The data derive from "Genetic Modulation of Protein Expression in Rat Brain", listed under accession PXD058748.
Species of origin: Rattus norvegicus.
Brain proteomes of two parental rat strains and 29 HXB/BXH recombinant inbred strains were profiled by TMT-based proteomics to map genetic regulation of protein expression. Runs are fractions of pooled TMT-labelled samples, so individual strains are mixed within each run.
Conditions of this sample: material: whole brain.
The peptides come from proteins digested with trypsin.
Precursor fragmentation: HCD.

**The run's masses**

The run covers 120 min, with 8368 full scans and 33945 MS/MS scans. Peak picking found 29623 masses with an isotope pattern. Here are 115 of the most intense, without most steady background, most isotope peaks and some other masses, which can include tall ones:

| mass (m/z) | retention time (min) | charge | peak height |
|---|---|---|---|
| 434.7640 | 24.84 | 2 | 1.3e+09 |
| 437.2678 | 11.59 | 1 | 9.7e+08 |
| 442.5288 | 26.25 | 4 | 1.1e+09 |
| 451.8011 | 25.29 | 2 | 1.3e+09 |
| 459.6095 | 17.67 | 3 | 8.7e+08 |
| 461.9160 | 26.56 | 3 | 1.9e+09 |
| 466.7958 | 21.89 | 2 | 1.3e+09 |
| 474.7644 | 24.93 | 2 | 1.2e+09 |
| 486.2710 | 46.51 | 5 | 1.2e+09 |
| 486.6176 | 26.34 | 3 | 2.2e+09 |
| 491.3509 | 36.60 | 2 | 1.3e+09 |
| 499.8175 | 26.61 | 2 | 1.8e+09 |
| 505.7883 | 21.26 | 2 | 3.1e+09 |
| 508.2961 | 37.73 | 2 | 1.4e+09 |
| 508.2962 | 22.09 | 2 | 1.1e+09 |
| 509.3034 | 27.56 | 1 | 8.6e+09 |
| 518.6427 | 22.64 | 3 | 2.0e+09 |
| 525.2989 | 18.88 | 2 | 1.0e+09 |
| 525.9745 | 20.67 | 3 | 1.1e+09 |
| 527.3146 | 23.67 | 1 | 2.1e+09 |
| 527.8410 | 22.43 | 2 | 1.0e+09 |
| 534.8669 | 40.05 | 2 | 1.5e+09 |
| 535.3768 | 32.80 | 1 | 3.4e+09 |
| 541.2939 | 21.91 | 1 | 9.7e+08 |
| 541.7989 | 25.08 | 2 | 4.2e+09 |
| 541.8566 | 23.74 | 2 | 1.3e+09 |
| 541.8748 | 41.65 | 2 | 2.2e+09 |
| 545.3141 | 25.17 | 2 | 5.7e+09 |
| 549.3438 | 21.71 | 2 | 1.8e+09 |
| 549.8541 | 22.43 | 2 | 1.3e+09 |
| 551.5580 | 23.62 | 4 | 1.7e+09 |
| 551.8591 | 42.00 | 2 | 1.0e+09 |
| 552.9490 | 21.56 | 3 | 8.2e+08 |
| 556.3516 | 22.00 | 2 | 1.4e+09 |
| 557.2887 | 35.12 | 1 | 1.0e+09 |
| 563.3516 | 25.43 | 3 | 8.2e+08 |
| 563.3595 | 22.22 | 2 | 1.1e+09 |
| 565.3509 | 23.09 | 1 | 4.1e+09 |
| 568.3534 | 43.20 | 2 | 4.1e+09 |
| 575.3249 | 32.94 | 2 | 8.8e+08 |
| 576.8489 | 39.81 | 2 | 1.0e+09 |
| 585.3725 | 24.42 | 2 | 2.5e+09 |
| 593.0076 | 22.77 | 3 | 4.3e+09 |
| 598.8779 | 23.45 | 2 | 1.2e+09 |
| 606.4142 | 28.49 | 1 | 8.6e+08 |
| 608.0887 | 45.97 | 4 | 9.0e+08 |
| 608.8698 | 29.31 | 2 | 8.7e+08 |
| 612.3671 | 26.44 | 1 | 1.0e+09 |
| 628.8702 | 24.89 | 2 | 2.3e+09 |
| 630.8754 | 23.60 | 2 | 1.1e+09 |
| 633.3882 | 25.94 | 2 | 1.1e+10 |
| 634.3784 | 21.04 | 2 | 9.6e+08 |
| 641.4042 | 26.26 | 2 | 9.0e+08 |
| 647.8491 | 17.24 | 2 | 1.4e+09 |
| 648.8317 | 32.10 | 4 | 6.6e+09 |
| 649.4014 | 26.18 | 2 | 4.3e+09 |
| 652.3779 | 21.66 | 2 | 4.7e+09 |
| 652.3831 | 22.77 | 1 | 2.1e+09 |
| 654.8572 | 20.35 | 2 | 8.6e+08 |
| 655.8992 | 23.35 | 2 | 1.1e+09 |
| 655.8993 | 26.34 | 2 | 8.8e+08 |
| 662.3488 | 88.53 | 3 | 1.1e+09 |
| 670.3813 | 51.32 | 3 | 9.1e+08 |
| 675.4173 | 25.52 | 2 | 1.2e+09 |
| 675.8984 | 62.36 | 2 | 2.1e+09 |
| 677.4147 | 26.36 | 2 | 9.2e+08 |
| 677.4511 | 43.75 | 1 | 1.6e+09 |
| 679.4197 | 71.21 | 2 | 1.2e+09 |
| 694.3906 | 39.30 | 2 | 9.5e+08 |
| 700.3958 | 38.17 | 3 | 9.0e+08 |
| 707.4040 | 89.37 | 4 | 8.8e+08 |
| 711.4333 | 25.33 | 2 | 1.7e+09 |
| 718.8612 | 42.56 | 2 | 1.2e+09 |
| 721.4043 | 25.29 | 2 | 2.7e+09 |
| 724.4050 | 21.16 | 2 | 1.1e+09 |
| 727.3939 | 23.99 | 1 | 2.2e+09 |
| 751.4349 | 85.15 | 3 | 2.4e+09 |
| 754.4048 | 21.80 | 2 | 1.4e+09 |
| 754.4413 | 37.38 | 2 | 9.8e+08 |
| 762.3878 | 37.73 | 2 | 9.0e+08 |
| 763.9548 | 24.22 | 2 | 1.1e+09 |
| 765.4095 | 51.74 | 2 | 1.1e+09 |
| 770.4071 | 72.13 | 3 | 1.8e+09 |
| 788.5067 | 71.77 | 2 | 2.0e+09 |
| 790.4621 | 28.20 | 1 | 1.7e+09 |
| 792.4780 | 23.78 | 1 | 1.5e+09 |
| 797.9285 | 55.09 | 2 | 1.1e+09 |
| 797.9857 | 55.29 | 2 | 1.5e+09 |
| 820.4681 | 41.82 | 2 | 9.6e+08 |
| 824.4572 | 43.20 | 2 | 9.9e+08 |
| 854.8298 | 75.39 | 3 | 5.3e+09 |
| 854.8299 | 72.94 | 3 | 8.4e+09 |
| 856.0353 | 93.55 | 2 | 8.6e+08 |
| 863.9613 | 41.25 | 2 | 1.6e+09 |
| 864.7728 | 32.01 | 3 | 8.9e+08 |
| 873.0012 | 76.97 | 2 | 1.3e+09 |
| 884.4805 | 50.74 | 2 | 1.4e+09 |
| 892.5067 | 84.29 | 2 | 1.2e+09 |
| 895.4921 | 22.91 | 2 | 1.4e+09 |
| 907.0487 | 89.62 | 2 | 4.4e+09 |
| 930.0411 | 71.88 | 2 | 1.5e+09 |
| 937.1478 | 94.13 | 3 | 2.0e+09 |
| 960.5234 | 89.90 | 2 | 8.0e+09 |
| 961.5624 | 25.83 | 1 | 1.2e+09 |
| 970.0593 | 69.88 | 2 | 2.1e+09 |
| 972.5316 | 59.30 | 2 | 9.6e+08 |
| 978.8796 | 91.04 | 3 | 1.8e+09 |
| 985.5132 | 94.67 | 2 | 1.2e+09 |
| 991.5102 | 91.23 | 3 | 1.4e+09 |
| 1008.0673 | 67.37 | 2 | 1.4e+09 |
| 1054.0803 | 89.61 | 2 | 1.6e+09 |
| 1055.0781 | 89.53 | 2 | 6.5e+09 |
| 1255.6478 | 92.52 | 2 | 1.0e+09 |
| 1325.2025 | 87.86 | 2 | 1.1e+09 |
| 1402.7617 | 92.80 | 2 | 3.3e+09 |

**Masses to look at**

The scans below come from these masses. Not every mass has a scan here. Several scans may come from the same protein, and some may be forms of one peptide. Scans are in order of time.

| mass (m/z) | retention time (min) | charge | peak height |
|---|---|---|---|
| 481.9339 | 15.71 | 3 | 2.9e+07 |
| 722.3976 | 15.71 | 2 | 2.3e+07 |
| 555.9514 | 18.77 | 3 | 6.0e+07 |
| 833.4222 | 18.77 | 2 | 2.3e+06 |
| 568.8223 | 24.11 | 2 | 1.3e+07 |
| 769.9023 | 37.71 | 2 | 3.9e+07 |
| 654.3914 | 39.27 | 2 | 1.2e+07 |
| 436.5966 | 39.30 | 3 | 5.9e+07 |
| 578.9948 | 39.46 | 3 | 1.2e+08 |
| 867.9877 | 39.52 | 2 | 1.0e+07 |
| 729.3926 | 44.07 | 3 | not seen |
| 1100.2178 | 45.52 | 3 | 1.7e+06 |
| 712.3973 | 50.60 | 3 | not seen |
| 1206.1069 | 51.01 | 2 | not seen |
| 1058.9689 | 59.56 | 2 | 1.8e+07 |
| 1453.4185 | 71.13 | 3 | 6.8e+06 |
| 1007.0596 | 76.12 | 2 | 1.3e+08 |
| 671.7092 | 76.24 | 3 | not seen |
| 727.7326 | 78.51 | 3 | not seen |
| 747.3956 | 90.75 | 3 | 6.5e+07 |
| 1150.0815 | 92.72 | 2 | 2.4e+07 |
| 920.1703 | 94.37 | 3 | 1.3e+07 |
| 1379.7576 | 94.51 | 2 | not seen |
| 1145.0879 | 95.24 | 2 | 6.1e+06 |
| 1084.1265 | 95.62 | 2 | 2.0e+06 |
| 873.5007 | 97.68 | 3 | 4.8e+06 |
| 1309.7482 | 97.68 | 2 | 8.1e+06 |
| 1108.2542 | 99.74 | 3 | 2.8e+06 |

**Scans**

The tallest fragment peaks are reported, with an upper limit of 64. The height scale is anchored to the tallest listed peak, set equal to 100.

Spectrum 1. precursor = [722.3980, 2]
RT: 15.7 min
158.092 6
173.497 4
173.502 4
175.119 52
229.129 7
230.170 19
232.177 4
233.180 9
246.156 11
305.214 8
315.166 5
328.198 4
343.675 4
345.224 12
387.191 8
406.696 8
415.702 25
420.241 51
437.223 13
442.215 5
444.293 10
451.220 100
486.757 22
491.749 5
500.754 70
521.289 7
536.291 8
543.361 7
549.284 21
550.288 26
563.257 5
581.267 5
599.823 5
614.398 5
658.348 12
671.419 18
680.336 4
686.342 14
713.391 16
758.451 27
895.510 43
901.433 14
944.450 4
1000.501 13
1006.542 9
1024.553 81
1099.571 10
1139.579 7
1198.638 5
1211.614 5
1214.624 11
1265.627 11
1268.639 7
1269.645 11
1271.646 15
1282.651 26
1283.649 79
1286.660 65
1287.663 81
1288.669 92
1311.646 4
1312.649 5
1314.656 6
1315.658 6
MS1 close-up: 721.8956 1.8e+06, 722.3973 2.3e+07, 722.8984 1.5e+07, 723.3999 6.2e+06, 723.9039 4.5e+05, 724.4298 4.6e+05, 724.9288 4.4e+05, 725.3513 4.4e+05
Candidates, best first:
1. (+304.21)-DEHSGAVVVAR (99%)
Protein: MAGUK p55 subfamily member 3 (Mpp3, O88954)
Peaks accounted for: 175.119 = y1 | 246.156 = y2 | 345.224 = y3 | 444.293 = y4 | 543.361 = y5 | 614.398 = y6 | 671.419 = y7 | 758.451 = y8 | 895.510 = y9 | 1024.553 = y10 | 420.241 = b1 | 549.284 = b2 | 686.342 = b3 | 415.702 = b5 2+ | 901.433 = b6 | 451.220 = b6 2+ | 1000.501 = b7 | 500.754 = b7 2+ | 1099.571 = b8 | 550.288 = b8 2+ | 1198.638 = b9 | 599.823 = b9 2+ | 158.092 = y1-NH3 | 229.129 = y2-NH3 | 328.198 = y3-NH3 | 1006.542 = y10-H2O | 406.696 = b5-H2O 2+ | 442.215 = b6-H2O 2+ | 491.749 = b7-H2O 2+ | 521.289 = a2 | 658.348 = a3 | 713.391 = parent-H2O 2+ | 315.166 = internal SGAV | 305.214 = tag ion

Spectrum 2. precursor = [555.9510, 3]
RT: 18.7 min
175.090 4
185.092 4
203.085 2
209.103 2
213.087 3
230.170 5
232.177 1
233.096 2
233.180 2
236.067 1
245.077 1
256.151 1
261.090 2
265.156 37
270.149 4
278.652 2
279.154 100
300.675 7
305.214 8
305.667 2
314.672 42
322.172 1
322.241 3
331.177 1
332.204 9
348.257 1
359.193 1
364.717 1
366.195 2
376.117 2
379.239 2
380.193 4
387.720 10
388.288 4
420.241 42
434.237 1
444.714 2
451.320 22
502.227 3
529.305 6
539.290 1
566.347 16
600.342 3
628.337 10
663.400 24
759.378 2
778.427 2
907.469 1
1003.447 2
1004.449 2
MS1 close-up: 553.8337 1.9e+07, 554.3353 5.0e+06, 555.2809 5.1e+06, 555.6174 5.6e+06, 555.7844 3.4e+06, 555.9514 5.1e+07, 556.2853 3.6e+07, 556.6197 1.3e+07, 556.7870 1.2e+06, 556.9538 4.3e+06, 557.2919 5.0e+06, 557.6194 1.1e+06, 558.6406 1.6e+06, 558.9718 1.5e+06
Candidates, best first:
1. (+304.21)-DHAMEDPDK(+304.21) (99%)
Protein: (E3-independent) E2 ubiquitin-conjugating enzyme (Ube2o, A0A8I6A0W6)
Peaks accounted for: 451.320 = y1 | 566.347 = y2 | 663.400 = y3 | 332.204 = y3 2+ | 778.427 = y4 | 907.469 = y5 | 420.241 = b1 | 279.154 = b2 2+ | 628.337 = b3 | 314.672 = b3 2+ | 759.378 = b4 | 380.193 = b4 2+ | 444.714 = b5 2+ | 1003.447 = b6 | 502.227 = b6 2+ | 539.290 = b2-H2O | 270.149 = b2-H2O 2+ | 305.667 = b3-H2O 2+ | 529.305 = a2 | 600.342 = a3 | 175.090 = internal AM-CO | 185.092 = internal DP-CO | 203.085 = internal AM | 209.103 = internal HA | 213.087 = internal DP | 233.096 = internal ME-CO | 245.077 = internal ED | 261.090 = internal ME | 376.117 = internal MED | 305.214 = tag ion | 1004.449 = b6 13C

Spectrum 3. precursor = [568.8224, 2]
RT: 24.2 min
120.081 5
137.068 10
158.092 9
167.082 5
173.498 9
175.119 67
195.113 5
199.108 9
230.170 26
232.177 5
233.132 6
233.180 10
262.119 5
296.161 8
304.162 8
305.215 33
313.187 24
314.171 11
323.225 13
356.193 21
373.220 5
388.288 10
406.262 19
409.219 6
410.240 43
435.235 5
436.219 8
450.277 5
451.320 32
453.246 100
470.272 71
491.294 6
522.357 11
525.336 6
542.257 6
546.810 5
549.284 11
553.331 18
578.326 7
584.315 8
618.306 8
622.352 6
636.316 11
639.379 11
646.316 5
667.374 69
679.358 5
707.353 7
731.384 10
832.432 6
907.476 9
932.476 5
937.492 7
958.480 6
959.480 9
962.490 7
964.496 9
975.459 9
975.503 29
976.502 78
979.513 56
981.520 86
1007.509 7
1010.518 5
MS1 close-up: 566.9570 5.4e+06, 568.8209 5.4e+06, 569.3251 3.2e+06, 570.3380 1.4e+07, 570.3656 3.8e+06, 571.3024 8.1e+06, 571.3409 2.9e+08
Candidates, best first:
1. (+304.21)-TFNPPTR (95%)
Protein: Rho GTPase-activating protein 5 (Arhgap5, A6HBI5)
Peaks accounted for: 175.119 = y1 | 373.220 = y3 | 470.272 = y4 | 584.315 = y5 | 731.384 = y6 | 406.262 = b1 | 553.331 = b2 | 667.374 = b3 | 158.092 = y1-NH3 | 356.193 = y3-NH3 | 453.246 = y4-NH3 | 525.336 = a2 | 639.379 = a3 | 296.161 = internal PPT | 120.081 = F immonium | 305.215 = tag ion

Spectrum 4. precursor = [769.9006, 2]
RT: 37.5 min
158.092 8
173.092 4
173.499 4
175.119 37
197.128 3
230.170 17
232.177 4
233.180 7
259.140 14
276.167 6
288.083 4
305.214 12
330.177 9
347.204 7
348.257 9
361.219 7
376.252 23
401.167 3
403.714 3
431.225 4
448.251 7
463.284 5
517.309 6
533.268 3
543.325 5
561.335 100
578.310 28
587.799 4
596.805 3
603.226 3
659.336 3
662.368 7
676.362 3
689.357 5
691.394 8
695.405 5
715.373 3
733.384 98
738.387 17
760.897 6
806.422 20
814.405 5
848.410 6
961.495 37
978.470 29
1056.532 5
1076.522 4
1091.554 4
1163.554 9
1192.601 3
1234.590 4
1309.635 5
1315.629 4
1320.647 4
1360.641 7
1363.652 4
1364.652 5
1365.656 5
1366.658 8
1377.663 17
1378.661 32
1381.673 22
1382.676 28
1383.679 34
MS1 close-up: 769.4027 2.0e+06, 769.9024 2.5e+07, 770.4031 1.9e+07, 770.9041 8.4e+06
Candidates, best first:
1. (+304.21)-ASDLDGDLTATR (99%)
Protein: Reticulocalbin-1 (Rcn1, D3ZUB0)
Peaks accounted for: 175.119 = y1 | 276.167 = y2 | 347.204 = y3 | 448.251 = y4 | 561.335 = y5 | 676.362 = y6 | 733.384 = y7 | 848.410 = y8 | 961.495 = y9 | 1076.522 = y10 | 1163.554 = y11 | 376.252 = b1 | 463.284 = b2 | 578.310 = b3 | 691.394 = b4 | 806.422 = b5 | 978.470 = b7 | 1091.554 = b8 | 1192.601 = b9 | 158.092 = y1-NH3 | 259.140 = y2-NH3 | 330.177 = y3-NH3 | 431.225 = y4-NH3 | 543.325 = y5-H2O | 659.336 = y6-NH3 | 715.373 = y7-H2O | 348.257 = a1 | 760.897 = parent-H2O 2+ | 173.092 = internal TA | 288.083 = internal DGD | 401.167 = internal DLDG | 305.214 = tag ion

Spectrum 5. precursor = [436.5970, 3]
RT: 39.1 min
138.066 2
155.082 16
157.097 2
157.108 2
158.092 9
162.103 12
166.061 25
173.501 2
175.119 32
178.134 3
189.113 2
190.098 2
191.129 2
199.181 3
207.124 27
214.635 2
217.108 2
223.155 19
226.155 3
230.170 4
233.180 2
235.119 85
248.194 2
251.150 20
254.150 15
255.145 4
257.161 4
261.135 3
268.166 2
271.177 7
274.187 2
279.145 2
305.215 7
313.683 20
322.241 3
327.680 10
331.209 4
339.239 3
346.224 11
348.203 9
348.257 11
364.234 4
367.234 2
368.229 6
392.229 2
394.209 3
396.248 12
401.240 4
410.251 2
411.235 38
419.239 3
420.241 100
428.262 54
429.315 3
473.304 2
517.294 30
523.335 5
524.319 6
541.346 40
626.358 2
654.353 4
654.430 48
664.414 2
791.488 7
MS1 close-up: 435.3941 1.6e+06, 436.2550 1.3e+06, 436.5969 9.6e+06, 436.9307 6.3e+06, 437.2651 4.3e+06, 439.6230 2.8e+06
Candidates, best first:
1. (+304.21)-DPHLLPGVR (99%)
Protein: Metabotropic glutamate receptor 2 (Grm2, P31421)
Peaks accounted for: 175.119 = y1 | 274.187 = y2 | 331.209 = y3 | 428.262 = y4 | 214.635 = y4 2+ | 541.346 = y5 | 271.177 = y5 2+ | 654.430 = y6 | 791.488 = y7 | 396.248 = y7 2+ | 420.241 = b1 | 517.294 = b2 | 654.353 = b3 | 327.680 = b3 2+ | 157.108 = y1-H2O | 158.092 = y1-NH3 | 257.161 = y2-NH3 | 410.251 = y4-H2O | 411.235 = y4-NH3 | 524.319 = y5-NH3 | 626.358 = a3 | 155.082 = internal PG | 157.097 = internal GV | 207.124 = internal PH-CO | 223.155 = internal HL-CO | 235.119 = internal PH | 251.150 = internal HL | 254.150 = internal PGV | 268.166 = internal LPG | 348.203 = internal PHL | 364.234 = internal HLL | 367.234 = internal LPGV | 305.215 = tag ion

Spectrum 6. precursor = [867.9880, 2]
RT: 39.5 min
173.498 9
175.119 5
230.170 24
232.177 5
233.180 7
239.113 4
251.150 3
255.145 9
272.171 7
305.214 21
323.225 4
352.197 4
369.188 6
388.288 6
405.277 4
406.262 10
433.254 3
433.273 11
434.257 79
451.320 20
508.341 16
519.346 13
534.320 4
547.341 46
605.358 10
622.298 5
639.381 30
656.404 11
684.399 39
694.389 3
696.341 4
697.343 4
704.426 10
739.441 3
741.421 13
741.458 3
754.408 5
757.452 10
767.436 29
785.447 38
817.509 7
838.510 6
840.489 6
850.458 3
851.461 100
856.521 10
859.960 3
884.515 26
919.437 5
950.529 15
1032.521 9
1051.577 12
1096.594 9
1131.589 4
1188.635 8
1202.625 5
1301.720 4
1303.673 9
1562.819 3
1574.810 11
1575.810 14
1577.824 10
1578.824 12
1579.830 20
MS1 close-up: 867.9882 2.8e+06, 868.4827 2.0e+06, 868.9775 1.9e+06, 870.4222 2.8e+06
Candidates, best first:
1. (+304.21)-EIHTVPDMGK(+304.21) (99%)
Protein: Serine/threonine-protein phosphatase 2A activator (Ptpa, A0ABK0L0P6)
Peaks accounted for: 451.320 = y1 | 508.341 = y2 | 639.381 = y3 | 754.408 = y4 | 851.461 = y5 | 950.529 = y6 | 1051.577 = y7 | 1188.635 = y8 | 1301.720 = y9 | 434.257 = b1 | 547.341 = b2 | 684.399 = b3 | 785.447 = b4 | 884.515 = b5 | 1096.594 = b7 | 767.436 = b4-H2O | 406.262 = a1 | 519.346 = a2 | 656.404 = a3 | 757.452 = a4 | 856.521 = a5 | 239.113 = internal HT | 251.150 = internal IH | 352.197 = internal IHT | 305.214 = tag ion

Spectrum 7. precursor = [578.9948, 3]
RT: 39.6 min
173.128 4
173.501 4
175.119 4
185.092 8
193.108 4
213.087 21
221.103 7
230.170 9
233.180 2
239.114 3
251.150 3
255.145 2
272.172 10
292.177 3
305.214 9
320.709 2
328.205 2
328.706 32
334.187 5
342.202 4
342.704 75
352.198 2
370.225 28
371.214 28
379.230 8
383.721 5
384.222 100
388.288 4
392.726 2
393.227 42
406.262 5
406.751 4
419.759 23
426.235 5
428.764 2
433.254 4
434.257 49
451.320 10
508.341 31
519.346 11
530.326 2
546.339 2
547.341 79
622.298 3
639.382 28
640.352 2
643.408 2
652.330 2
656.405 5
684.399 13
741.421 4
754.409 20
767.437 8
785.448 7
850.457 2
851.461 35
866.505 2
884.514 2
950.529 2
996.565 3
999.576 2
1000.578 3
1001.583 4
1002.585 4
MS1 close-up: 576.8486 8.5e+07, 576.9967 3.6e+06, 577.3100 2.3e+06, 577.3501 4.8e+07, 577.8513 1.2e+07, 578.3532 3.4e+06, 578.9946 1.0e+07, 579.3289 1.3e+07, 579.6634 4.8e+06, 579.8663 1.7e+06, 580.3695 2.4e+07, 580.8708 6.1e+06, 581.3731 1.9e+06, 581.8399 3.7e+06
The same neutral mass as scan 6, in a different charge state and at about the same time. Recurring here: scan 6's b4, b5, y1, y2, y3, y4, y5 and y6.
Candidates, best first:
1. (+304.21)-EIHTVPDMGK(+304.21) (99%)
Protein: Serine/threonine-protein phosphatase 2A activator (Ptpa, A0ABK0L0P6)
Peaks accounted for: 451.320 = y1 | 508.341 = y2 | 639.382 = y3 | 754.409 = y4 | 851.461 = y5 | 426.235 = y5 2+ | 950.529 = y6 | 434.257 = b1 | 547.341 = b2 | 684.399 = b3 | 342.704 = b3 2+ | 785.448 = b4 | 393.227 = b4 2+ | 884.514 = b5 | 767.437 = b4-H2O | 384.222 = b4-H2O 2+ | 866.505 = b5-H2O | 406.262 = a1 | 519.346 = a2 | 656.405 = a3 | 185.092 = internal PD-CO | 213.087 = internal PD | 221.103 = internal HT-H2O | 239.114 = internal HT | 251.150 = internal IH | 334.187 = internal IHT-H2O | 352.198 = internal IHT | 305.214 = tag ion

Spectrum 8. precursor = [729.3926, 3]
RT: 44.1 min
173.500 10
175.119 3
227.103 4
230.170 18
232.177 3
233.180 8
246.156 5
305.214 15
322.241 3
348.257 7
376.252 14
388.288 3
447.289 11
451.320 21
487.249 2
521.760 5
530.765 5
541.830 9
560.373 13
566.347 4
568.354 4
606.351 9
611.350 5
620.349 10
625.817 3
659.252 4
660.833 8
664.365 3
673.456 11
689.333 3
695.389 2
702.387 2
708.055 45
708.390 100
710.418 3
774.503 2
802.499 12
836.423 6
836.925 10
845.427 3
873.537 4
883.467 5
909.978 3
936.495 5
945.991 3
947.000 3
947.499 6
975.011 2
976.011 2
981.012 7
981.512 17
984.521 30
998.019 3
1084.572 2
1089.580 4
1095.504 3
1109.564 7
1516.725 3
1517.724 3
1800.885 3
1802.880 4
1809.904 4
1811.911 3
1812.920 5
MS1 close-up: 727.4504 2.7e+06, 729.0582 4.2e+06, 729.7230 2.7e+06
Candidates, best first:
1. (+304.21)-AALLEAGM(+15.99)PESTEDK(+304.21) (90%)
Protein: (E3-independent) E2 ubiquitin-conjugating enzyme (Ube2o, A0A8I6A0W6)
Peaks accounted for: 451.320 = y1 | 566.347 = y2 | 695.389 = y3 | 883.467 = y5 | 1109.564 = y7 | 376.252 = b1 | 447.289 = b2 | 560.373 = b3 | 673.456 = b4 | 802.499 = b5 | 873.537 = b6 | 348.257 = a1 | 774.503 = a5 | 708.055 = parent-CH4SO 3+ | 659.252 = internal PESTED | 305.214 = tag ion | 708.390 = parent-CH4SO 3+ 13C

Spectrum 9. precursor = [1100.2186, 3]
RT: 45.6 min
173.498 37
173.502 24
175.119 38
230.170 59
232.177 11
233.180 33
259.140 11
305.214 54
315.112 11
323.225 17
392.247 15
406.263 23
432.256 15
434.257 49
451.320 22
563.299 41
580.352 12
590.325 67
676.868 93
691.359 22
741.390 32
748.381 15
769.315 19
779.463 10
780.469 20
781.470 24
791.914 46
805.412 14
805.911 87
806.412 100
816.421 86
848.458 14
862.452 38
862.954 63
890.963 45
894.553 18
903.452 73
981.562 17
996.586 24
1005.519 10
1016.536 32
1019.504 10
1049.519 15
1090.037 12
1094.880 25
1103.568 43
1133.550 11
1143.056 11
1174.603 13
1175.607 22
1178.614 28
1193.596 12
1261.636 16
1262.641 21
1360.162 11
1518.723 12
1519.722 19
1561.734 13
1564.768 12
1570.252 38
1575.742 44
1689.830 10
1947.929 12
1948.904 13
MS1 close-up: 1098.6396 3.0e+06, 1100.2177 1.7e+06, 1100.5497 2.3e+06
Candidates, best first:
1. (+304.21)-EEQGK(+304.21)GDEEIGPC(+57.02)SASLSPEGTGVTR (99%)
Protein: Lipopolysaccharide-responsive and beige-like anchor protein (Lrba, A0A0G2JYR4)
Peaks accounted for: 175.119 = y1 | 432.256 = y4 | 590.325 = y6 | 816.421 = y8 | 903.452 = y9 | 1016.536 = y10 | 1103.568 = y11 | 1174.603 = y12 | 1261.636 = y13 | 1518.723 = y15 | 1575.742 = y16 | 434.257 = b1 | 563.299 = b2 | 691.359 = b3 | 748.381 = b4 | 676.868 = b7 2+ | 741.390 = b8 2+ | 805.911 = b9 2+ | 862.452 = b10 2+ | 890.963 = b11 2+ | 1019.504 = b13 2+ | 259.140 = y2-NH3 | 1360.162 = y24-NH3 2+ | 1133.550 = b16-NH3 2+ | 406.263 = a1 | 315.112 = internal GPC(+57.02) | 305.214 = tag ion | 806.412 = b9 2+ 13C | 862.954 = b10 2+ 13C | 1262.641 = y13 13C | 1519.722 = y15 13C

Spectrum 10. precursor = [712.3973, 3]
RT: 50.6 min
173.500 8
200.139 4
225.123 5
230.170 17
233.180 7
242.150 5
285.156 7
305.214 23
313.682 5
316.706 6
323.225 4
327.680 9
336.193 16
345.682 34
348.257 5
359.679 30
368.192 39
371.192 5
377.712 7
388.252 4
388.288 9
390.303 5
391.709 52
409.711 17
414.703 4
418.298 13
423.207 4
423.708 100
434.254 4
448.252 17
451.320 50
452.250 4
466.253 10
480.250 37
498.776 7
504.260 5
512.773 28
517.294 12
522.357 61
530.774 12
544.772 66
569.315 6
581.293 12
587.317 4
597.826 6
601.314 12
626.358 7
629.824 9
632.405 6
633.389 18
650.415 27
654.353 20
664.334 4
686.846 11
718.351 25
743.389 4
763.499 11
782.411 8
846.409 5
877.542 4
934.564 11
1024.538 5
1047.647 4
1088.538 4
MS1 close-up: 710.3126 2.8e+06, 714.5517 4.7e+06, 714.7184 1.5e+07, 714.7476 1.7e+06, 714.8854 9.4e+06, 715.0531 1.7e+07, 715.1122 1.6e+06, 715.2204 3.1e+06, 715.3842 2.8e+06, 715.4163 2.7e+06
Candidates, best first:
1. (+304.21)-M(+15.99)EHQLELGNLQAK(+304.21) (99%)
Protein: CAP-Gly domain-containing linker protein 2 (Clip2, O55156)
Peaks accounted for: 451.320 = y1 | 522.357 = y2 | 650.415 = y3 | 763.499 = y4 | 877.542 = y5 | 934.564 = y6 | 1047.647 = y7 | 452.250 = b1 | 581.293 = b2 | 718.351 = b3 | 359.679 = b3 2+ | 846.409 = b4 | 423.708 = b4 2+ | 480.250 = b5 2+ | 1088.538 = b6 | 544.772 = b6 2+ | 601.314 = b7 2+ | 629.824 = b8 2+ | 686.846 = b9 2+ | 743.389 = b10 2+ | 632.405 = y3-H2O | 633.389 = y3-NH3 | 517.294 = b2-CH4SO | 654.353 = b3-CH4SO | 782.411 = b4-CH4SO | 414.703 = b4-H2O 2+ | 1024.538 = b6-CH4SO | 242.150 = internal QL | 285.156 = internal LGN | 371.192 = internal QLE | 305.214 = tag ion

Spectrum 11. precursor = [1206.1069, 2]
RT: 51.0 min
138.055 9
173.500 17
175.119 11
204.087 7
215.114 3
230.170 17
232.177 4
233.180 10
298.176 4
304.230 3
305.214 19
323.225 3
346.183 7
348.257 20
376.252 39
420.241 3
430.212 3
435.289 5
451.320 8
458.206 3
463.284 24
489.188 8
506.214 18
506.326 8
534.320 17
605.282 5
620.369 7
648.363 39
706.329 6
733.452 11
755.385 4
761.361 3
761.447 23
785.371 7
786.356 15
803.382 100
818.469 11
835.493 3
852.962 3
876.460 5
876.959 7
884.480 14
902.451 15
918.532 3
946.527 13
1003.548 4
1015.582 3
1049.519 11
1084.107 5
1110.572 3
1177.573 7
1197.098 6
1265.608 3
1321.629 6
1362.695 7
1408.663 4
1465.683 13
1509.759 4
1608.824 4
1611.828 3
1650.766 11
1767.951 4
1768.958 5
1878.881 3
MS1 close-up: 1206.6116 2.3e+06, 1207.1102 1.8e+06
Candidates, best first:
1. (+304.21)-ASANLGQGSGSQFVPTVC(+57.02)NGR (99%)
Protein: Metabotropic glutamate receptor 2 (Grm2, P31421)
Peaks accounted for: 175.119 = y1 | 346.183 = y3 | 506.214 = y4 | 605.282 = y5 | 706.329 = y6 | 803.382 = y7 | 902.451 = y8 | 1049.519 = y9 | 1177.573 = y10 | 1321.629 = y12 | 1408.663 = y13 | 1465.683 = y14 | 1650.766 = y16 | 376.252 = b1 | 463.284 = b2 | 534.320 = b3 | 648.363 = b4 | 761.447 = b5 | 818.469 = b6 | 946.527 = b7 | 1003.548 = b8 | 1362.695 = b12 | 1509.759 = b13 | 1608.824 = b14 | 215.114 = y2-NH3 | 489.188 = y4-NH3 | 785.371 = y7-H2O | 786.356 = y7-NH3 | 348.257 = a1 | 435.289 = a2 | 506.326 = a3 | 620.369 = a4 | 733.452 = a5 | 918.532 = a7 | 1197.098 = parent-H2O 2+ | 298.176 = internal VPT | 458.206 = internal PTVC(+57.02) | 305.214 = tag ion

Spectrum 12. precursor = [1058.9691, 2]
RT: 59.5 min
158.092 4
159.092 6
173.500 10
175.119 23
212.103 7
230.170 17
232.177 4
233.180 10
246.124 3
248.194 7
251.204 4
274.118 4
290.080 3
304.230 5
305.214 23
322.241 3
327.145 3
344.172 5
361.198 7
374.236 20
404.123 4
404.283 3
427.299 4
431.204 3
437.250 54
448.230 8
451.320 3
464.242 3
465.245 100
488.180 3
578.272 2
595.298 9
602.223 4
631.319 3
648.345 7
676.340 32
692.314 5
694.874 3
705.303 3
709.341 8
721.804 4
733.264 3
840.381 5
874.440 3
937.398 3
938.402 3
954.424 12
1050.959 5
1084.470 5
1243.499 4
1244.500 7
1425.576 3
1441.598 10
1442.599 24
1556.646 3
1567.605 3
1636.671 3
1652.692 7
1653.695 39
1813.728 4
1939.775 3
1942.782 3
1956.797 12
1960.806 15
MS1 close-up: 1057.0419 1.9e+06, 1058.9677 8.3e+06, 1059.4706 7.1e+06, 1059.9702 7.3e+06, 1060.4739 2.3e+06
Candidates, best first:
1. (+304.21)-C(+57.02)PNPTC(+57.02)ENMNFSWR (99%)
Protein: RNA-binding protein FUS (Fus, F7FDP3)
Peaks accounted for: 175.119 = y1 | 361.198 = y2 | 448.230 = y3 | 595.298 = y4 | 709.341 = y5 | 840.381 = y6 | 954.424 = y7 | 1243.499 = y9 | 1441.598 = y11 | 1652.692 = y13 | 465.245 = b1 | 676.340 = b3 | 874.440 = b5 | 158.092 = y1-NH3 | 344.172 = y2-NH3 | 431.204 = y3-NH3 | 578.272 = y4-NH3 | 692.314 = y5-NH3 | 937.398 = y7-NH3 | 437.250 = a1 | 648.345 = a3 | 212.103 = internal PN | 246.124 = internal SW-CO | 274.118 = internal SW | 290.080 = internal C(+57.02)E | 404.123 = internal C(+57.02)EN | 488.180 = internal PTC(+57.02)E | 602.223 = internal PTC(+57.02)EN | 733.264 = internal PTC(+57.02)ENM | 159.092 = W immonium | 305.214 = tag ion | 938.402 = y7-NH3 13C

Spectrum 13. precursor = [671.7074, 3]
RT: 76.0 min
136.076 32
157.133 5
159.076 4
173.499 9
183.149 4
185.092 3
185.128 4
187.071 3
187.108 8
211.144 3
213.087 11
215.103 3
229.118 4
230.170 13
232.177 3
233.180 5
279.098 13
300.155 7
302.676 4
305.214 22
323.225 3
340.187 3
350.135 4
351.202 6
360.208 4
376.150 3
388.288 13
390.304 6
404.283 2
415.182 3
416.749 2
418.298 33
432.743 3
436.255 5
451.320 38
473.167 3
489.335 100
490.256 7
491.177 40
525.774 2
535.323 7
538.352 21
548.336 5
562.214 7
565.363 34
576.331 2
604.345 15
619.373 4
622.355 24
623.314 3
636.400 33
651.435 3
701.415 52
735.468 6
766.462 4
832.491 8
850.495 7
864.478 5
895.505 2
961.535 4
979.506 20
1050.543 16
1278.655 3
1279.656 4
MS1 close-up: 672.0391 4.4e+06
Candidates, best first:
1. (+304.21)-LAPDYDALDVANK(+304.21) (99%)
Protein: Large ribosomal subunit protein uL23 (Rpl23a, P62752)
Peaks accounted for: 451.320 = y1 | 565.363 = y2 | 636.400 = y3 | 735.468 = y4 | 850.495 = y5 | 418.298 = b1 | 489.335 = b2 | 701.415 = b4 | 864.478 = b5 | 979.506 = b6 | 1050.543 = b7 | 1278.655 = b9 | 548.336 = y2-NH3 | 619.373 = y3-NH3 | 832.491 = y5-H2O | 416.749 = y5-H2O 2+ | 390.304 = a1 | 157.133 = internal AL-CO | 159.076 = internal DA-CO | 185.092 = internal PD-CO | 185.128 = internal AL | 187.071 = internal DA | 187.108 = internal DV-CO | 213.087 = internal PD | 215.103 = internal DV | 229.118 = internal LD | 279.098 = internal DY | 300.155 = internal DAL | 350.135 = internal YDA | 376.150 = internal PDY | 415.182 = internal DALD | 491.177 = internal PDYD | 562.214 = internal PDYDA | 136.076 = Y immonium | 305.214 = tag ion | 1279.656 = b9 13C

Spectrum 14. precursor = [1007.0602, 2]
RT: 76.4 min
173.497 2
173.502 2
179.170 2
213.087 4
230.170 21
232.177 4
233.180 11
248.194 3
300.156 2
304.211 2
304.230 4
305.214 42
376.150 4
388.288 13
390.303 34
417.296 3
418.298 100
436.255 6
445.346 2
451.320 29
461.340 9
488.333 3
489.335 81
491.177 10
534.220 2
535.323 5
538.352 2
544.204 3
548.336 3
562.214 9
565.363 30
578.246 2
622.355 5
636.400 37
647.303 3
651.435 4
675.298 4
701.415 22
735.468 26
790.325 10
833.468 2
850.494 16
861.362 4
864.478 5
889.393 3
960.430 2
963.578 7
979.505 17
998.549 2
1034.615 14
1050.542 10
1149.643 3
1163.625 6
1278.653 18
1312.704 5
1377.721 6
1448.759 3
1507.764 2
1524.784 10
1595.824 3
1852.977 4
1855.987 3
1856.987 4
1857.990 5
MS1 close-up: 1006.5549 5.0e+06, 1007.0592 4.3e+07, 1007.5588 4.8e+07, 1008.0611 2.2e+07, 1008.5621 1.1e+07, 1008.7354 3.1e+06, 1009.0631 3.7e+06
The same neutral mass as scan 13, in a different charge state and at about the same time. The peaks in common include scan 13's b6, b7, b9, y1, y2, y3, y4 and y5.
Candidates, best first:
1. (+304.21)-LAPDYDALDVANK(+304.21) (99%)
Protein: Large ribosomal subunit protein uL23 (Rpl23a, P62752)
Peaks accounted for: 451.320 = y1 | 565.363 = y2 | 636.400 = y3 | 735.468 = y4 | 850.494 = y5 | 963.578 = y6 | 1034.615 = y7 | 1149.643 = y8 | 1312.704 = y9 | 1524.784 = y11 | 1595.824 = y12 | 418.298 = b1 | 489.335 = b2 | 701.415 = b4 | 864.478 = b5 | 979.505 = b6 | 1050.542 = b7 | 1163.625 = b8 | 1278.653 = b9 | 1377.721 = b10 | 1448.759 = b11 | 548.336 = y2-NH3 | 833.468 = y5-NH3 | 1507.764 = y11-NH3 | 390.303 = a1 | 461.340 = a2 | 998.549 = parent-NH3 2+ | 213.087 = internal PD | 300.156 = internal DAL | 376.150 = internal PDY | 491.177 = internal PDYD | 562.214 = internal PDYDA | 675.298 = internal PDYDAL | 305.214 = tag ion

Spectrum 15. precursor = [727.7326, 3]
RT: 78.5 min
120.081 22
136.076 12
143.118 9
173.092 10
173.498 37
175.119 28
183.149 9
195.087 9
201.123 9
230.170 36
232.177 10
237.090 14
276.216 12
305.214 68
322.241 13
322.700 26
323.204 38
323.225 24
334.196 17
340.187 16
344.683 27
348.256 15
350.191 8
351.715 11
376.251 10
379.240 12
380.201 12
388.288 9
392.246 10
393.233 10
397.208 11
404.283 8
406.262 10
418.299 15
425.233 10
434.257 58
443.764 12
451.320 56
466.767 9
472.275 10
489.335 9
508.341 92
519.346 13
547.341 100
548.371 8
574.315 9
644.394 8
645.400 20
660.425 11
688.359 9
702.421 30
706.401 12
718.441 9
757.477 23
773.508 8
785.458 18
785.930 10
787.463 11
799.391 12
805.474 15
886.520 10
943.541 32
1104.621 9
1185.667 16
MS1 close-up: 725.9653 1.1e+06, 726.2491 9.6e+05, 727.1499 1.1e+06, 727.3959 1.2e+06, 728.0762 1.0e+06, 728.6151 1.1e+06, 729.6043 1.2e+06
Candidates, best first:
1. (+304.21)-EIPIEGLEFM(+15.99)GHGK(+304.21) (99%)
Protein: RCG21156 (Triap1, A6J1U8)
Peaks accounted for: 451.320 = y1 | 508.341 = y2 | 645.400 = y3 | 323.204 = y3 2+ | 702.421 = y4 | 351.715 = y4 2+ | 425.233 = y5 2+ | 434.257 = b1 | 547.341 = b2 | 644.394 = b3 | 757.477 = b4 | 886.520 = b5 | 943.541 = b6 | 1185.667 = b8 | 785.458 = y5-CH4SO | 393.233 = y5-CH4SO 2+ | 406.262 = a1 | 519.346 = a2 | 706.401 = parent-CH4SO 3+ | 195.087 = internal GH | 340.187 = internal PIE | 397.208 = internal PIEG | 120.081 = F immonium | 305.214 = tag ion

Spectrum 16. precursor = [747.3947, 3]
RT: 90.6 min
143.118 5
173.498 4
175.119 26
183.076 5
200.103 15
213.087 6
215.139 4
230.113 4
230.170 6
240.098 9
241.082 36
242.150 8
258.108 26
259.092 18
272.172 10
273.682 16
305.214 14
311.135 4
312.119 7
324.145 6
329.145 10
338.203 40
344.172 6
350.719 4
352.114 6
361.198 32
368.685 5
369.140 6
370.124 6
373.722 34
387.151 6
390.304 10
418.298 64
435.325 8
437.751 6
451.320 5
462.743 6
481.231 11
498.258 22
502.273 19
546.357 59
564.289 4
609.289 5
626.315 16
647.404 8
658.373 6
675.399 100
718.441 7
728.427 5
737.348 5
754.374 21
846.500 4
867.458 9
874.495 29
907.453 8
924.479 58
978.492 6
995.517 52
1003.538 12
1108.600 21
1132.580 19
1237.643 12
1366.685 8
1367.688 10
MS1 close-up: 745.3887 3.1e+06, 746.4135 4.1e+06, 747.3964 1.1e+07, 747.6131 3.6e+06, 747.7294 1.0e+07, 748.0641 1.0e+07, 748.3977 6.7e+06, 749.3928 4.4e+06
Candidates, best first:
1. (+304.21)-LQEAQEELAGLQQHWR (99%)
Protein: CAP-Gly domain-containing linker protein 2 (Clip2, O55156)
Peaks accounted for: 175.119 = y1 | 361.198 = y2 | 498.258 = y3 | 626.315 = y4 | 754.374 = y5 | 867.458 = y6 | 924.479 = y7 | 462.743 = y7 2+ | 995.517 = y8 | 1108.600 = y9 | 1237.643 = y10 | 1366.685 = y11 | 418.298 = b1 | 546.357 = b2 | 675.399 = b3 | 874.495 = b5 | 1003.538 = b6 | 1132.580 = b7 | 344.172 = y2-NH3 | 481.231 = y3-NH3 | 609.289 = y4-NH3 | 737.348 = y5-NH3 | 907.453 = y7-NH3 | 978.492 = y8-NH3 | 658.373 = b3-NH3 | 728.427 = b4-H2O | 390.304 = a1 | 647.404 = a3 | 846.500 = a5 | 200.103 = internal AQ | 230.113 = internal QE-CO | 240.098 = internal QE-H2O | 241.082 = internal EE-H2O | 242.150 = internal LQ | 258.108 = internal QE | 259.092 = internal EE | 311.135 = internal QEA-H2O | 324.145 = internal HW | 329.145 = internal QEA | 369.140 = internal QEE-H2O | 387.151 = internal QEE | 305.214 = tag ion | 1367.688 = y11 13C

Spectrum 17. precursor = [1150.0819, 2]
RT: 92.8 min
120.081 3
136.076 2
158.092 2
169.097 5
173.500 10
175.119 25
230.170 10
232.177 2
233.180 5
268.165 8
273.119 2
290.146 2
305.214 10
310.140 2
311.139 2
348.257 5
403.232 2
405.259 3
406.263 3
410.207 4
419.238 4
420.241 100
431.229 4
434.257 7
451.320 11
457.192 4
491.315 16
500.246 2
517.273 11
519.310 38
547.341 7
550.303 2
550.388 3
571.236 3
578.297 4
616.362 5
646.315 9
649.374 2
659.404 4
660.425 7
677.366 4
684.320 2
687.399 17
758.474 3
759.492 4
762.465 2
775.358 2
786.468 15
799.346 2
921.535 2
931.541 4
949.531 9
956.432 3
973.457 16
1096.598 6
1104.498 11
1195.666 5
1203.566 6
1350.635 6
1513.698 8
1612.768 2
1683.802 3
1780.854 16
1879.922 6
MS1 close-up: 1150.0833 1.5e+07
Candidates, best first:
1. (+304.21)-DVPAVYFVMPTEENIDR (99%)
Protein: Sec1 family domain-containing protein 1 (Scfd1, Q62991)
Peaks accounted for: 175.119 = y1 | 290.146 = y2 | 403.232 = y3 | 517.273 = y4 | 646.315 = y5 | 775.358 = y6 | 973.457 = y8 | 1104.498 = y9 | 1203.566 = y10 | 1350.635 = y11 | 1513.698 = y12 | 1612.768 = y13 | 1683.802 = y14 | 1780.854 = y15 | 1879.922 = y16 | 420.241 = b1 | 519.310 = b2 | 616.362 = b3 | 687.399 = b4 | 786.468 = b5 | 949.531 = b6 | 1096.598 = b7 | 1195.666 = b8 | 158.092 = y1-NH3 | 273.119 = y2-NH3 | 500.246 = y4-NH3 | 956.432 = y8-NH3 | 491.315 = a2 | 659.404 = a4 | 758.474 = a5 | 921.535 = a6 | 169.097 = internal PA | 268.165 = internal VPA | 311.139 = internal YF | 410.207 = internal VYF | 431.229 = internal PAVY | 457.192 = internal PTEE | 571.236 = internal PTEEN | 578.297 = internal PAVYF | 677.366 = internal PAVYFV | 684.320 = internal PTEENI | 120.081 = F immonium | 136.076 = Y immonium | 305.214 = tag ion

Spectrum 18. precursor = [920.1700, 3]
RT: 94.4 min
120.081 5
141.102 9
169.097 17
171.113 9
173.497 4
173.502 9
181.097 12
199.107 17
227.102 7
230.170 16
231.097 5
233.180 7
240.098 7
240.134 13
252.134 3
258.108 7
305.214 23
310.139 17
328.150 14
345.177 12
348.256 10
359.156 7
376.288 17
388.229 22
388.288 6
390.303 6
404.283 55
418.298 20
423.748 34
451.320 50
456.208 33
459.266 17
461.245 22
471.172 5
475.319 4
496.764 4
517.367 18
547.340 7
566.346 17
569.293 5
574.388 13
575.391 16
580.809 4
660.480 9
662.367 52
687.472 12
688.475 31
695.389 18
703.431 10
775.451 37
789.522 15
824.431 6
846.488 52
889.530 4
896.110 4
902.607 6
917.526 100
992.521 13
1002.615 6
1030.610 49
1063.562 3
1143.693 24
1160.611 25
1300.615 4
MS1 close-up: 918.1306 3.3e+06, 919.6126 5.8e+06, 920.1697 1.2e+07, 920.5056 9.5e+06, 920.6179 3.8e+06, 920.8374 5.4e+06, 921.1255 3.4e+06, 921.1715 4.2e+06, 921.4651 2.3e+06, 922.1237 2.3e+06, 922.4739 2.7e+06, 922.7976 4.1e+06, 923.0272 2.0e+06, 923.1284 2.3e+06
Candidates, best first:
1. (+304.21)-IEDLAAILPTEQPAAPEEDK(+304.21) (99%)
Protein: (E3-independent) E2 ubiquitin-conjugating enzyme (Ube2o, A0A8I6A0W6)
Peaks accounted for: 451.320 = y1 | 566.346 = y2 | 695.389 = y3 | 824.431 = y4 | 461.245 = y5 2+ | 992.521 = y6 | 496.764 = y6 2+ | 1063.562 = y7 | 1160.611 = y8 | 580.809 = y8 2+ | 418.298 = b1 | 547.340 = b2 | 662.367 = b3 | 775.451 = b4 | 846.488 = b5 | 917.526 = b6 | 1030.610 = b7 | 1143.693 = b8 | 390.303 = a1 | 889.530 = a6 | 1002.615 = a7 | 141.102 = internal PA-CO | 169.097 = internal PA | 171.113 = internal PT-CO | 181.097 = internal PT-H2O | 199.107 = internal PT | 227.102 = internal PE | 231.097 = internal TE | 240.098 = internal EQ-H2O | 240.134 = internal PAA | 258.108 = internal EQ | 310.139 = internal PTE-H2O | 328.150 = internal PTE | 359.156 = internal TEQ | 456.208 = internal PTEQ | 471.172 = internal PEED | 305.214 = tag ion

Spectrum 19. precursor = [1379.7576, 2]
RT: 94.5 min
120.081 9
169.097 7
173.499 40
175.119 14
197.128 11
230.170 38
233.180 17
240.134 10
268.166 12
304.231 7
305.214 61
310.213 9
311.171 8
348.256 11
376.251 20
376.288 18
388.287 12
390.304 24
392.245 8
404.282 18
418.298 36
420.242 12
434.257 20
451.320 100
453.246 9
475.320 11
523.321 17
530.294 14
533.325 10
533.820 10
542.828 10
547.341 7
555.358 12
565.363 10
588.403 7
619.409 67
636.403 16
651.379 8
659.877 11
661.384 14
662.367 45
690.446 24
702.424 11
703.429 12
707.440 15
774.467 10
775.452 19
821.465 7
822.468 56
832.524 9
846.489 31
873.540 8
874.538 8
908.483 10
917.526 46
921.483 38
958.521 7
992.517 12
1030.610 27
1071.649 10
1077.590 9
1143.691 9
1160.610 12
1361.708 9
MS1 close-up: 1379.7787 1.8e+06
The same neutral mass as scan 18, in a different charge state and at about the same time. Recurring here: scan 18's b4, b5, b6, b7, b8, y1, y6 and y8.
Candidates, best first:
1. (+304.21)-IEDLAAILPTEQPAAPEEDK(+304.21) (99%)
Protein: (E3-independent) E2 ubiquitin-conjugating enzyme (Ube2o, A0A8I6A0W6)
Peaks accounted for: 451.320 = y1 | 921.483 = y5 | 992.517 = y6 | 1160.610 = y8 | 418.298 = b1 | 547.341 = b2 | 662.367 = b3 | 775.452 = b4 | 846.489 = b5 | 917.526 = b6 | 1030.610 = b7 | 1143.691 = b8 | 390.304 = a1 | 240.134 = internal PAA | 305.214 = tag ion

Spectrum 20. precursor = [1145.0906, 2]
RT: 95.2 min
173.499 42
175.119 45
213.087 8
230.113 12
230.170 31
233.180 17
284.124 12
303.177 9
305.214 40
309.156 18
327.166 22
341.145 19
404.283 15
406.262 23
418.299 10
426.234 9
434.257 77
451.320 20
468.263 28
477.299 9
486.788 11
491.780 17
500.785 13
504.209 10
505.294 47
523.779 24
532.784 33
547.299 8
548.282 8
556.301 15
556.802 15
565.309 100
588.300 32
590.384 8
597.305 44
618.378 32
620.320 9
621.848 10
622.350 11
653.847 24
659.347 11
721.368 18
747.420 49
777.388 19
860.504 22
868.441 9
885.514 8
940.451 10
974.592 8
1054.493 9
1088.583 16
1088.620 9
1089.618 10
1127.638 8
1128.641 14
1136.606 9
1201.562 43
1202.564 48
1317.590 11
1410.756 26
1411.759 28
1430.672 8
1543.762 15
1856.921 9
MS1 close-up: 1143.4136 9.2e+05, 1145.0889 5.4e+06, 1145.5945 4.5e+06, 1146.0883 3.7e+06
Candidates, best first:
1. (+304.21)-EALELLDFNYPDQYVR (99%)
Protein: Phosphatidylinositol 4,5-bisphosphate 3-kinase catalytic subunit beta isoform (Pik3cb, Q9Z1L0)
Peaks accounted for: 175.119 = y1 | 565.309 = y4 | 777.388 = y6 | 940.451 = y7 | 1054.493 = y8 | 1201.562 = y9 | 434.257 = b1 | 505.294 = b2 | 618.378 = b3 | 747.420 = b4 | 860.504 = b5 | 1088.620 = b7 | 547.299 = y4-H2O | 548.282 = y4-NH3 | 406.262 = a1 | 477.299 = a2 | 590.384 = a3 | 341.145 = internal PDQ | 504.209 = internal YPDQ | 305.214 = tag ion | 1089.618 = b7 13C | 1202.564 = y9 13C

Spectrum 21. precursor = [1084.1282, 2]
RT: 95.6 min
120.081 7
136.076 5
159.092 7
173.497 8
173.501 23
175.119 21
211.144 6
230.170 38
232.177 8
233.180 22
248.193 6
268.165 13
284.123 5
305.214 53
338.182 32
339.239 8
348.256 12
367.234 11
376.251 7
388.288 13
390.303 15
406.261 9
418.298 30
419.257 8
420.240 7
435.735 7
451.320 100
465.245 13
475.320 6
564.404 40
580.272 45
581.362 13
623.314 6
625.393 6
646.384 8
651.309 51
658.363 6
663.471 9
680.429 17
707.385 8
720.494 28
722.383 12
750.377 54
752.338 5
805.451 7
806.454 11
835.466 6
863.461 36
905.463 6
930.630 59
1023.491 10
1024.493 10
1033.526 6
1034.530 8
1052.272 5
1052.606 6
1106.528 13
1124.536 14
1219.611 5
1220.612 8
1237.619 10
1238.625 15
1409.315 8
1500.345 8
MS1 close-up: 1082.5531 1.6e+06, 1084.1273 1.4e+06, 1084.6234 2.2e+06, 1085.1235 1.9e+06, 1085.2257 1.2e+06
Candidates, best first:
1. (+304.21)-C(+57.02)DAVLC(+57.02)TLPLGVLK(+304.21) (99%)
Protein: Lysine-specific histone demethylase (Kdm1a, A0ABK0LI04)
Peaks accounted for: 451.320 = y1 | 564.404 = y2 | 663.471 = y3 | 720.494 = y4 | 930.630 = y6 | 465.245 = b1 | 580.272 = b2 | 651.309 = b3 | 750.377 = b4 | 863.461 = b5 | 1023.491 = b6 | 1124.536 = b7 | 1237.619 = b8 | 1106.528 = b7-H2O | 1219.611 = b8-H2O | 623.314 = a3 | 722.383 = a4 | 835.466 = a5 | 211.144 = internal LP | 268.165 = internal PLG | 367.234 = internal PLGV | 305.214 = tag ion | 1024.493 = b6 13C | 1238.625 = b8 13C

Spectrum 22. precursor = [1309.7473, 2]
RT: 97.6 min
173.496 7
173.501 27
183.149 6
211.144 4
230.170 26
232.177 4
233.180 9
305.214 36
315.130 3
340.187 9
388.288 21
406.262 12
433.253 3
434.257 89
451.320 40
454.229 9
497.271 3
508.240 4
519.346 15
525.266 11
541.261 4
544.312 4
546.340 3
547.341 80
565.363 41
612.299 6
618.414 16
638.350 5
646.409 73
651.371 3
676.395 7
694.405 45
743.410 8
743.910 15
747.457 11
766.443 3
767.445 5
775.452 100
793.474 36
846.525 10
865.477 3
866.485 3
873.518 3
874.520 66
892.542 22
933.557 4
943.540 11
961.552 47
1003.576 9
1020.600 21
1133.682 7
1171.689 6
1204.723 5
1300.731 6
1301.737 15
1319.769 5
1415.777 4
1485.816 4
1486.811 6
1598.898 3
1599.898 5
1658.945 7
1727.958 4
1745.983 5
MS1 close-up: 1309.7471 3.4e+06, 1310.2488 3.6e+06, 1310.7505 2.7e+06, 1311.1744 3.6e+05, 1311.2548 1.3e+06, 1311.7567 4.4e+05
Candidates, best first:
1. (+304.21)-ELVEVSPLENAIQVVENK(+304.21) (99%)
Protein: Dedicator of cyto-kinesis 3 (Dock3, F1M4N6)
Peaks accounted for: 451.320 = y1 | 565.363 = y2 | 694.405 = y3 | 793.474 = y4 | 892.542 = y5 | 1020.600 = y6 | 1133.682 = y7 | 1204.723 = y8 | 434.257 = b1 | 547.341 = b2 | 646.409 = b3 | 775.452 = b4 | 874.520 = b5 | 961.552 = b6 | 1171.689 = b8 | 1300.731 = b9 | 1485.816 = b11 | 1598.898 = b12 | 676.395 = y3-H2O | 1003.576 = y6-NH3 | 1301.737 = y9-NH3 | 651.371 = y9-NH3 2+ | 1727.958 = y13-NH3 | 943.540 = b6-H2O | 406.262 = a1 | 519.346 = a2 | 618.414 = a3 | 747.457 = a4 | 846.525 = a5 | 933.557 = a6 | 183.149 = internal PL-CO | 211.144 = internal PL | 315.130 = internal ENA | 340.187 = internal PLE | 454.229 = internal PLEN | 525.266 = internal PLENA | 638.350 = internal PLENAI | 305.214 = tag ion | 1486.811 = b11 13C | 1599.898 = b12 13C

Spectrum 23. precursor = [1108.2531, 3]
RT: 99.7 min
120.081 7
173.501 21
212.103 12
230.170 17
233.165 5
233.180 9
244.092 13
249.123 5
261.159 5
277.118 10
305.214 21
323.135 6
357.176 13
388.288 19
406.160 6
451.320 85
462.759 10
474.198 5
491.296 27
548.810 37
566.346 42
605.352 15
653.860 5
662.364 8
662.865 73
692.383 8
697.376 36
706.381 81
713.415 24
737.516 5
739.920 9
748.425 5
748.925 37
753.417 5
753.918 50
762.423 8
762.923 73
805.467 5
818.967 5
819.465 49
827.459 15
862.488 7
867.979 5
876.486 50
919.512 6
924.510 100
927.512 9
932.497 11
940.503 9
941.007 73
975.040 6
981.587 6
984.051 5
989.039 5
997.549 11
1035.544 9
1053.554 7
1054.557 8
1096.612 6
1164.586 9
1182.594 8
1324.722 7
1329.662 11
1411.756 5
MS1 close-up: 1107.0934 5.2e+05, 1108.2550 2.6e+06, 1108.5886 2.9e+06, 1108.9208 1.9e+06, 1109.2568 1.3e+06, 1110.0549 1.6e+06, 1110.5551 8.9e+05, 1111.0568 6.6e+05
Candidates, best first:
1. (+304.21)-K(+304.21)EDDLDSLINEIFEEPNFDK(+304.21) (99%)
Protein: Cilia- and flagella-associated protein 418 (Cfap418, Q6AY71)
Peaks accounted for: 451.320 = y1 | 566.346 = y2 | 713.415 = y3 | 827.459 = y4 | 924.510 = y5 | 462.759 = y5 2+ | 1053.554 = y6 | 1182.594 = y7 | 1329.662 = y8 | 737.516 = b1 | 981.587 = b3 | 491.296 = b3 2+ | 1096.612 = b4 | 548.810 = b4 2+ | 605.352 = b5 2+ | 1324.722 = b6 | 662.865 = b6 2+ | 1411.756 = b7 | 706.381 = b7 2+ | 762.923 = b8 2+ | 819.465 = b9 2+ | 876.486 = b10 2+ | 941.007 = b11 2+ | 997.549 = b12 2+ | 1035.544 = y6-H2O | 1164.586 = y7-H2O | 653.860 = b6-H2O 2+ | 697.376 = b7-H2O 2+ | 753.918 = b8-H2O 2+ | 867.979 = b10-NH3 2+ | 932.497 = b11-NH3 2+ | 989.039 = b12-NH3 2+ | 212.103 = internal PN | 233.165 = internal IF-CO | 244.092 = internal NE | 249.123 = internal FE-CO | 261.159 = internal IF | 277.118 = internal FE | 357.176 = internal INE | 406.160 = internal FEE | 474.198 = internal PNFD | 120.081 = F immonium | 305.214 = tag ion | 1054.557 = y6 13C

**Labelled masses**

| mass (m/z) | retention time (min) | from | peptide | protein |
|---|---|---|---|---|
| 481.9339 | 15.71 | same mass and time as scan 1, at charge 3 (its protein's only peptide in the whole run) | (+304.21)-DEHSGAVVVAR | Mpp3 (rests on one peptide) |
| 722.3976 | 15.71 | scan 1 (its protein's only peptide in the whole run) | (+304.21)-DEHSGAVVVAR | Mpp3 (rests on one peptide) |
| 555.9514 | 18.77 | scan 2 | (+304.21)-DHAMEDPDK(+304.21) | Ube2o |
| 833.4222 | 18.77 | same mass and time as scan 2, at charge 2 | (+304.21)-DHAMEDPDK(+304.21) | Ube2o |
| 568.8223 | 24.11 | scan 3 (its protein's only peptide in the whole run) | (+304.21)-TFNPPTR | Arhgap5 (rests on one peptide) |
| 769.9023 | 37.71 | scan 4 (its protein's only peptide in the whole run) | (+304.21)-ASDLDGDLTATR | Rcn1 (rests on one peptide) |
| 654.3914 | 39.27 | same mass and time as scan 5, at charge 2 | (+304.21)-DPHLLPGVR | Grm2 |
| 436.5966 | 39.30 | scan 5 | (+304.21)-DPHLLPGVR | Grm2 |
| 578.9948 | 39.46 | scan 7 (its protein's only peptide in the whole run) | (+304.21)-EIHTVPDMGK(+304.21) | Ptpa (rests on one peptide) |
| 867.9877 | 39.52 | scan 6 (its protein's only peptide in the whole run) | (+304.21)-EIHTVPDMGK(+304.21) | Ptpa (rests on one peptide) |
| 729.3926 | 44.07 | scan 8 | (+304.21)-AALLEAGM(+15.99)PESTEDK(+304.21) | Ube2o |
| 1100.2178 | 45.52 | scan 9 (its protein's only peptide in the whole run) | (+304.21)-EEQGK(+304.21)GDEEIGPC(+57.02)SASLSPEGTGVTR | Lrba (rests on one peptide) |
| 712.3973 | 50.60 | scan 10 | (+304.21)-M(+15.99)EHQLELGNLQAK(+304.21) | Clip2 |
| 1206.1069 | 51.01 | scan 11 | (+304.21)-ASANLGQGSGSQFVPTVC(+57.02)NGR | Grm2 |
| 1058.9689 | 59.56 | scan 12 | (+304.21)-C(+57.02)PNPTC(+57.02)ENMNFSWR | Fus |
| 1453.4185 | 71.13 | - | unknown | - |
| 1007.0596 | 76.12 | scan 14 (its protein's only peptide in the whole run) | (+304.21)-LAPDYDALDVANK(+304.21) | Rpl23a (rests on one peptide) |
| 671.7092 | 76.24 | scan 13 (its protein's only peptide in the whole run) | (+304.21)-LAPDYDALDVANK(+304.21) | Rpl23a (rests on one peptide) |
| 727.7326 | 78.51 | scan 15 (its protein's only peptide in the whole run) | (+304.21)-EIPIEGLEFM(+15.99)GHGK(+304.21) | Triap1 (rests on one peptide) |
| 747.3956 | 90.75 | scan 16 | (+304.21)-LQEAQEELAGLQQHWR | Clip2 |
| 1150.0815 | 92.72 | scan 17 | (+304.21)-DVPAVYFVMPTEENIDR | Scfd1 |
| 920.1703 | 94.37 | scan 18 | (+304.21)-IEDLAAILPTEQPAAPEEDK(+304.21) | Ube2o |
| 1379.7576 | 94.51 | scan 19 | (+304.21)-IEDLAAILPTEQPAAPEEDK(+304.21) | Ube2o |
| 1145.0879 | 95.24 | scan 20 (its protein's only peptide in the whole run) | (+304.21)-EALELLDFNYPDQYVR | Pik3cb (rests on one peptide) |
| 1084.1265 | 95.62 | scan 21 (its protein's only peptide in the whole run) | (+304.21)-C(+57.02)DAVLC(+57.02)TLPLGVLK(+304.21) | Kdm1a (rests on one peptide) |
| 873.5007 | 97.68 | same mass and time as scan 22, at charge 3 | (+304.21)-ELVEVSPLENAIQVVENK(+304.21) | Dock3 |
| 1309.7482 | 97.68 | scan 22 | (+304.21)-ELVEVSPLENAIQVVENK(+304.21) | Dock3 |
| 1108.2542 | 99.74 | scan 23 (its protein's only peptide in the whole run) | (+304.21)-K(+304.21)EDDLDSLINEIFEEPNFDK(+304.21) | Cfap418 (rests on one peptide) |

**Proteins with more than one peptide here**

- Scans 2, 8, 18 and 19: 3 peptides of (E3-independent) E2 ubiquitin-conjugating enzyme (Ube2o, A0A8I6A0W6). These scans cover residues 407-415, 753-772 and 1277-1291 of its 1291 residues.
- Scans 5 and 11: 2 peptides of Metabotropic glutamate receptor 2 (Grm2, P31421). These scans cover residues 75-83 and 842-862 of its 872 residues.
- Scans 10 and 16: 2 peptides of CAP-Gly domain-containing linker protein 2 (Clip2, O55156). These scans cover residues 659-671 and 690-705 of its 1046 residues.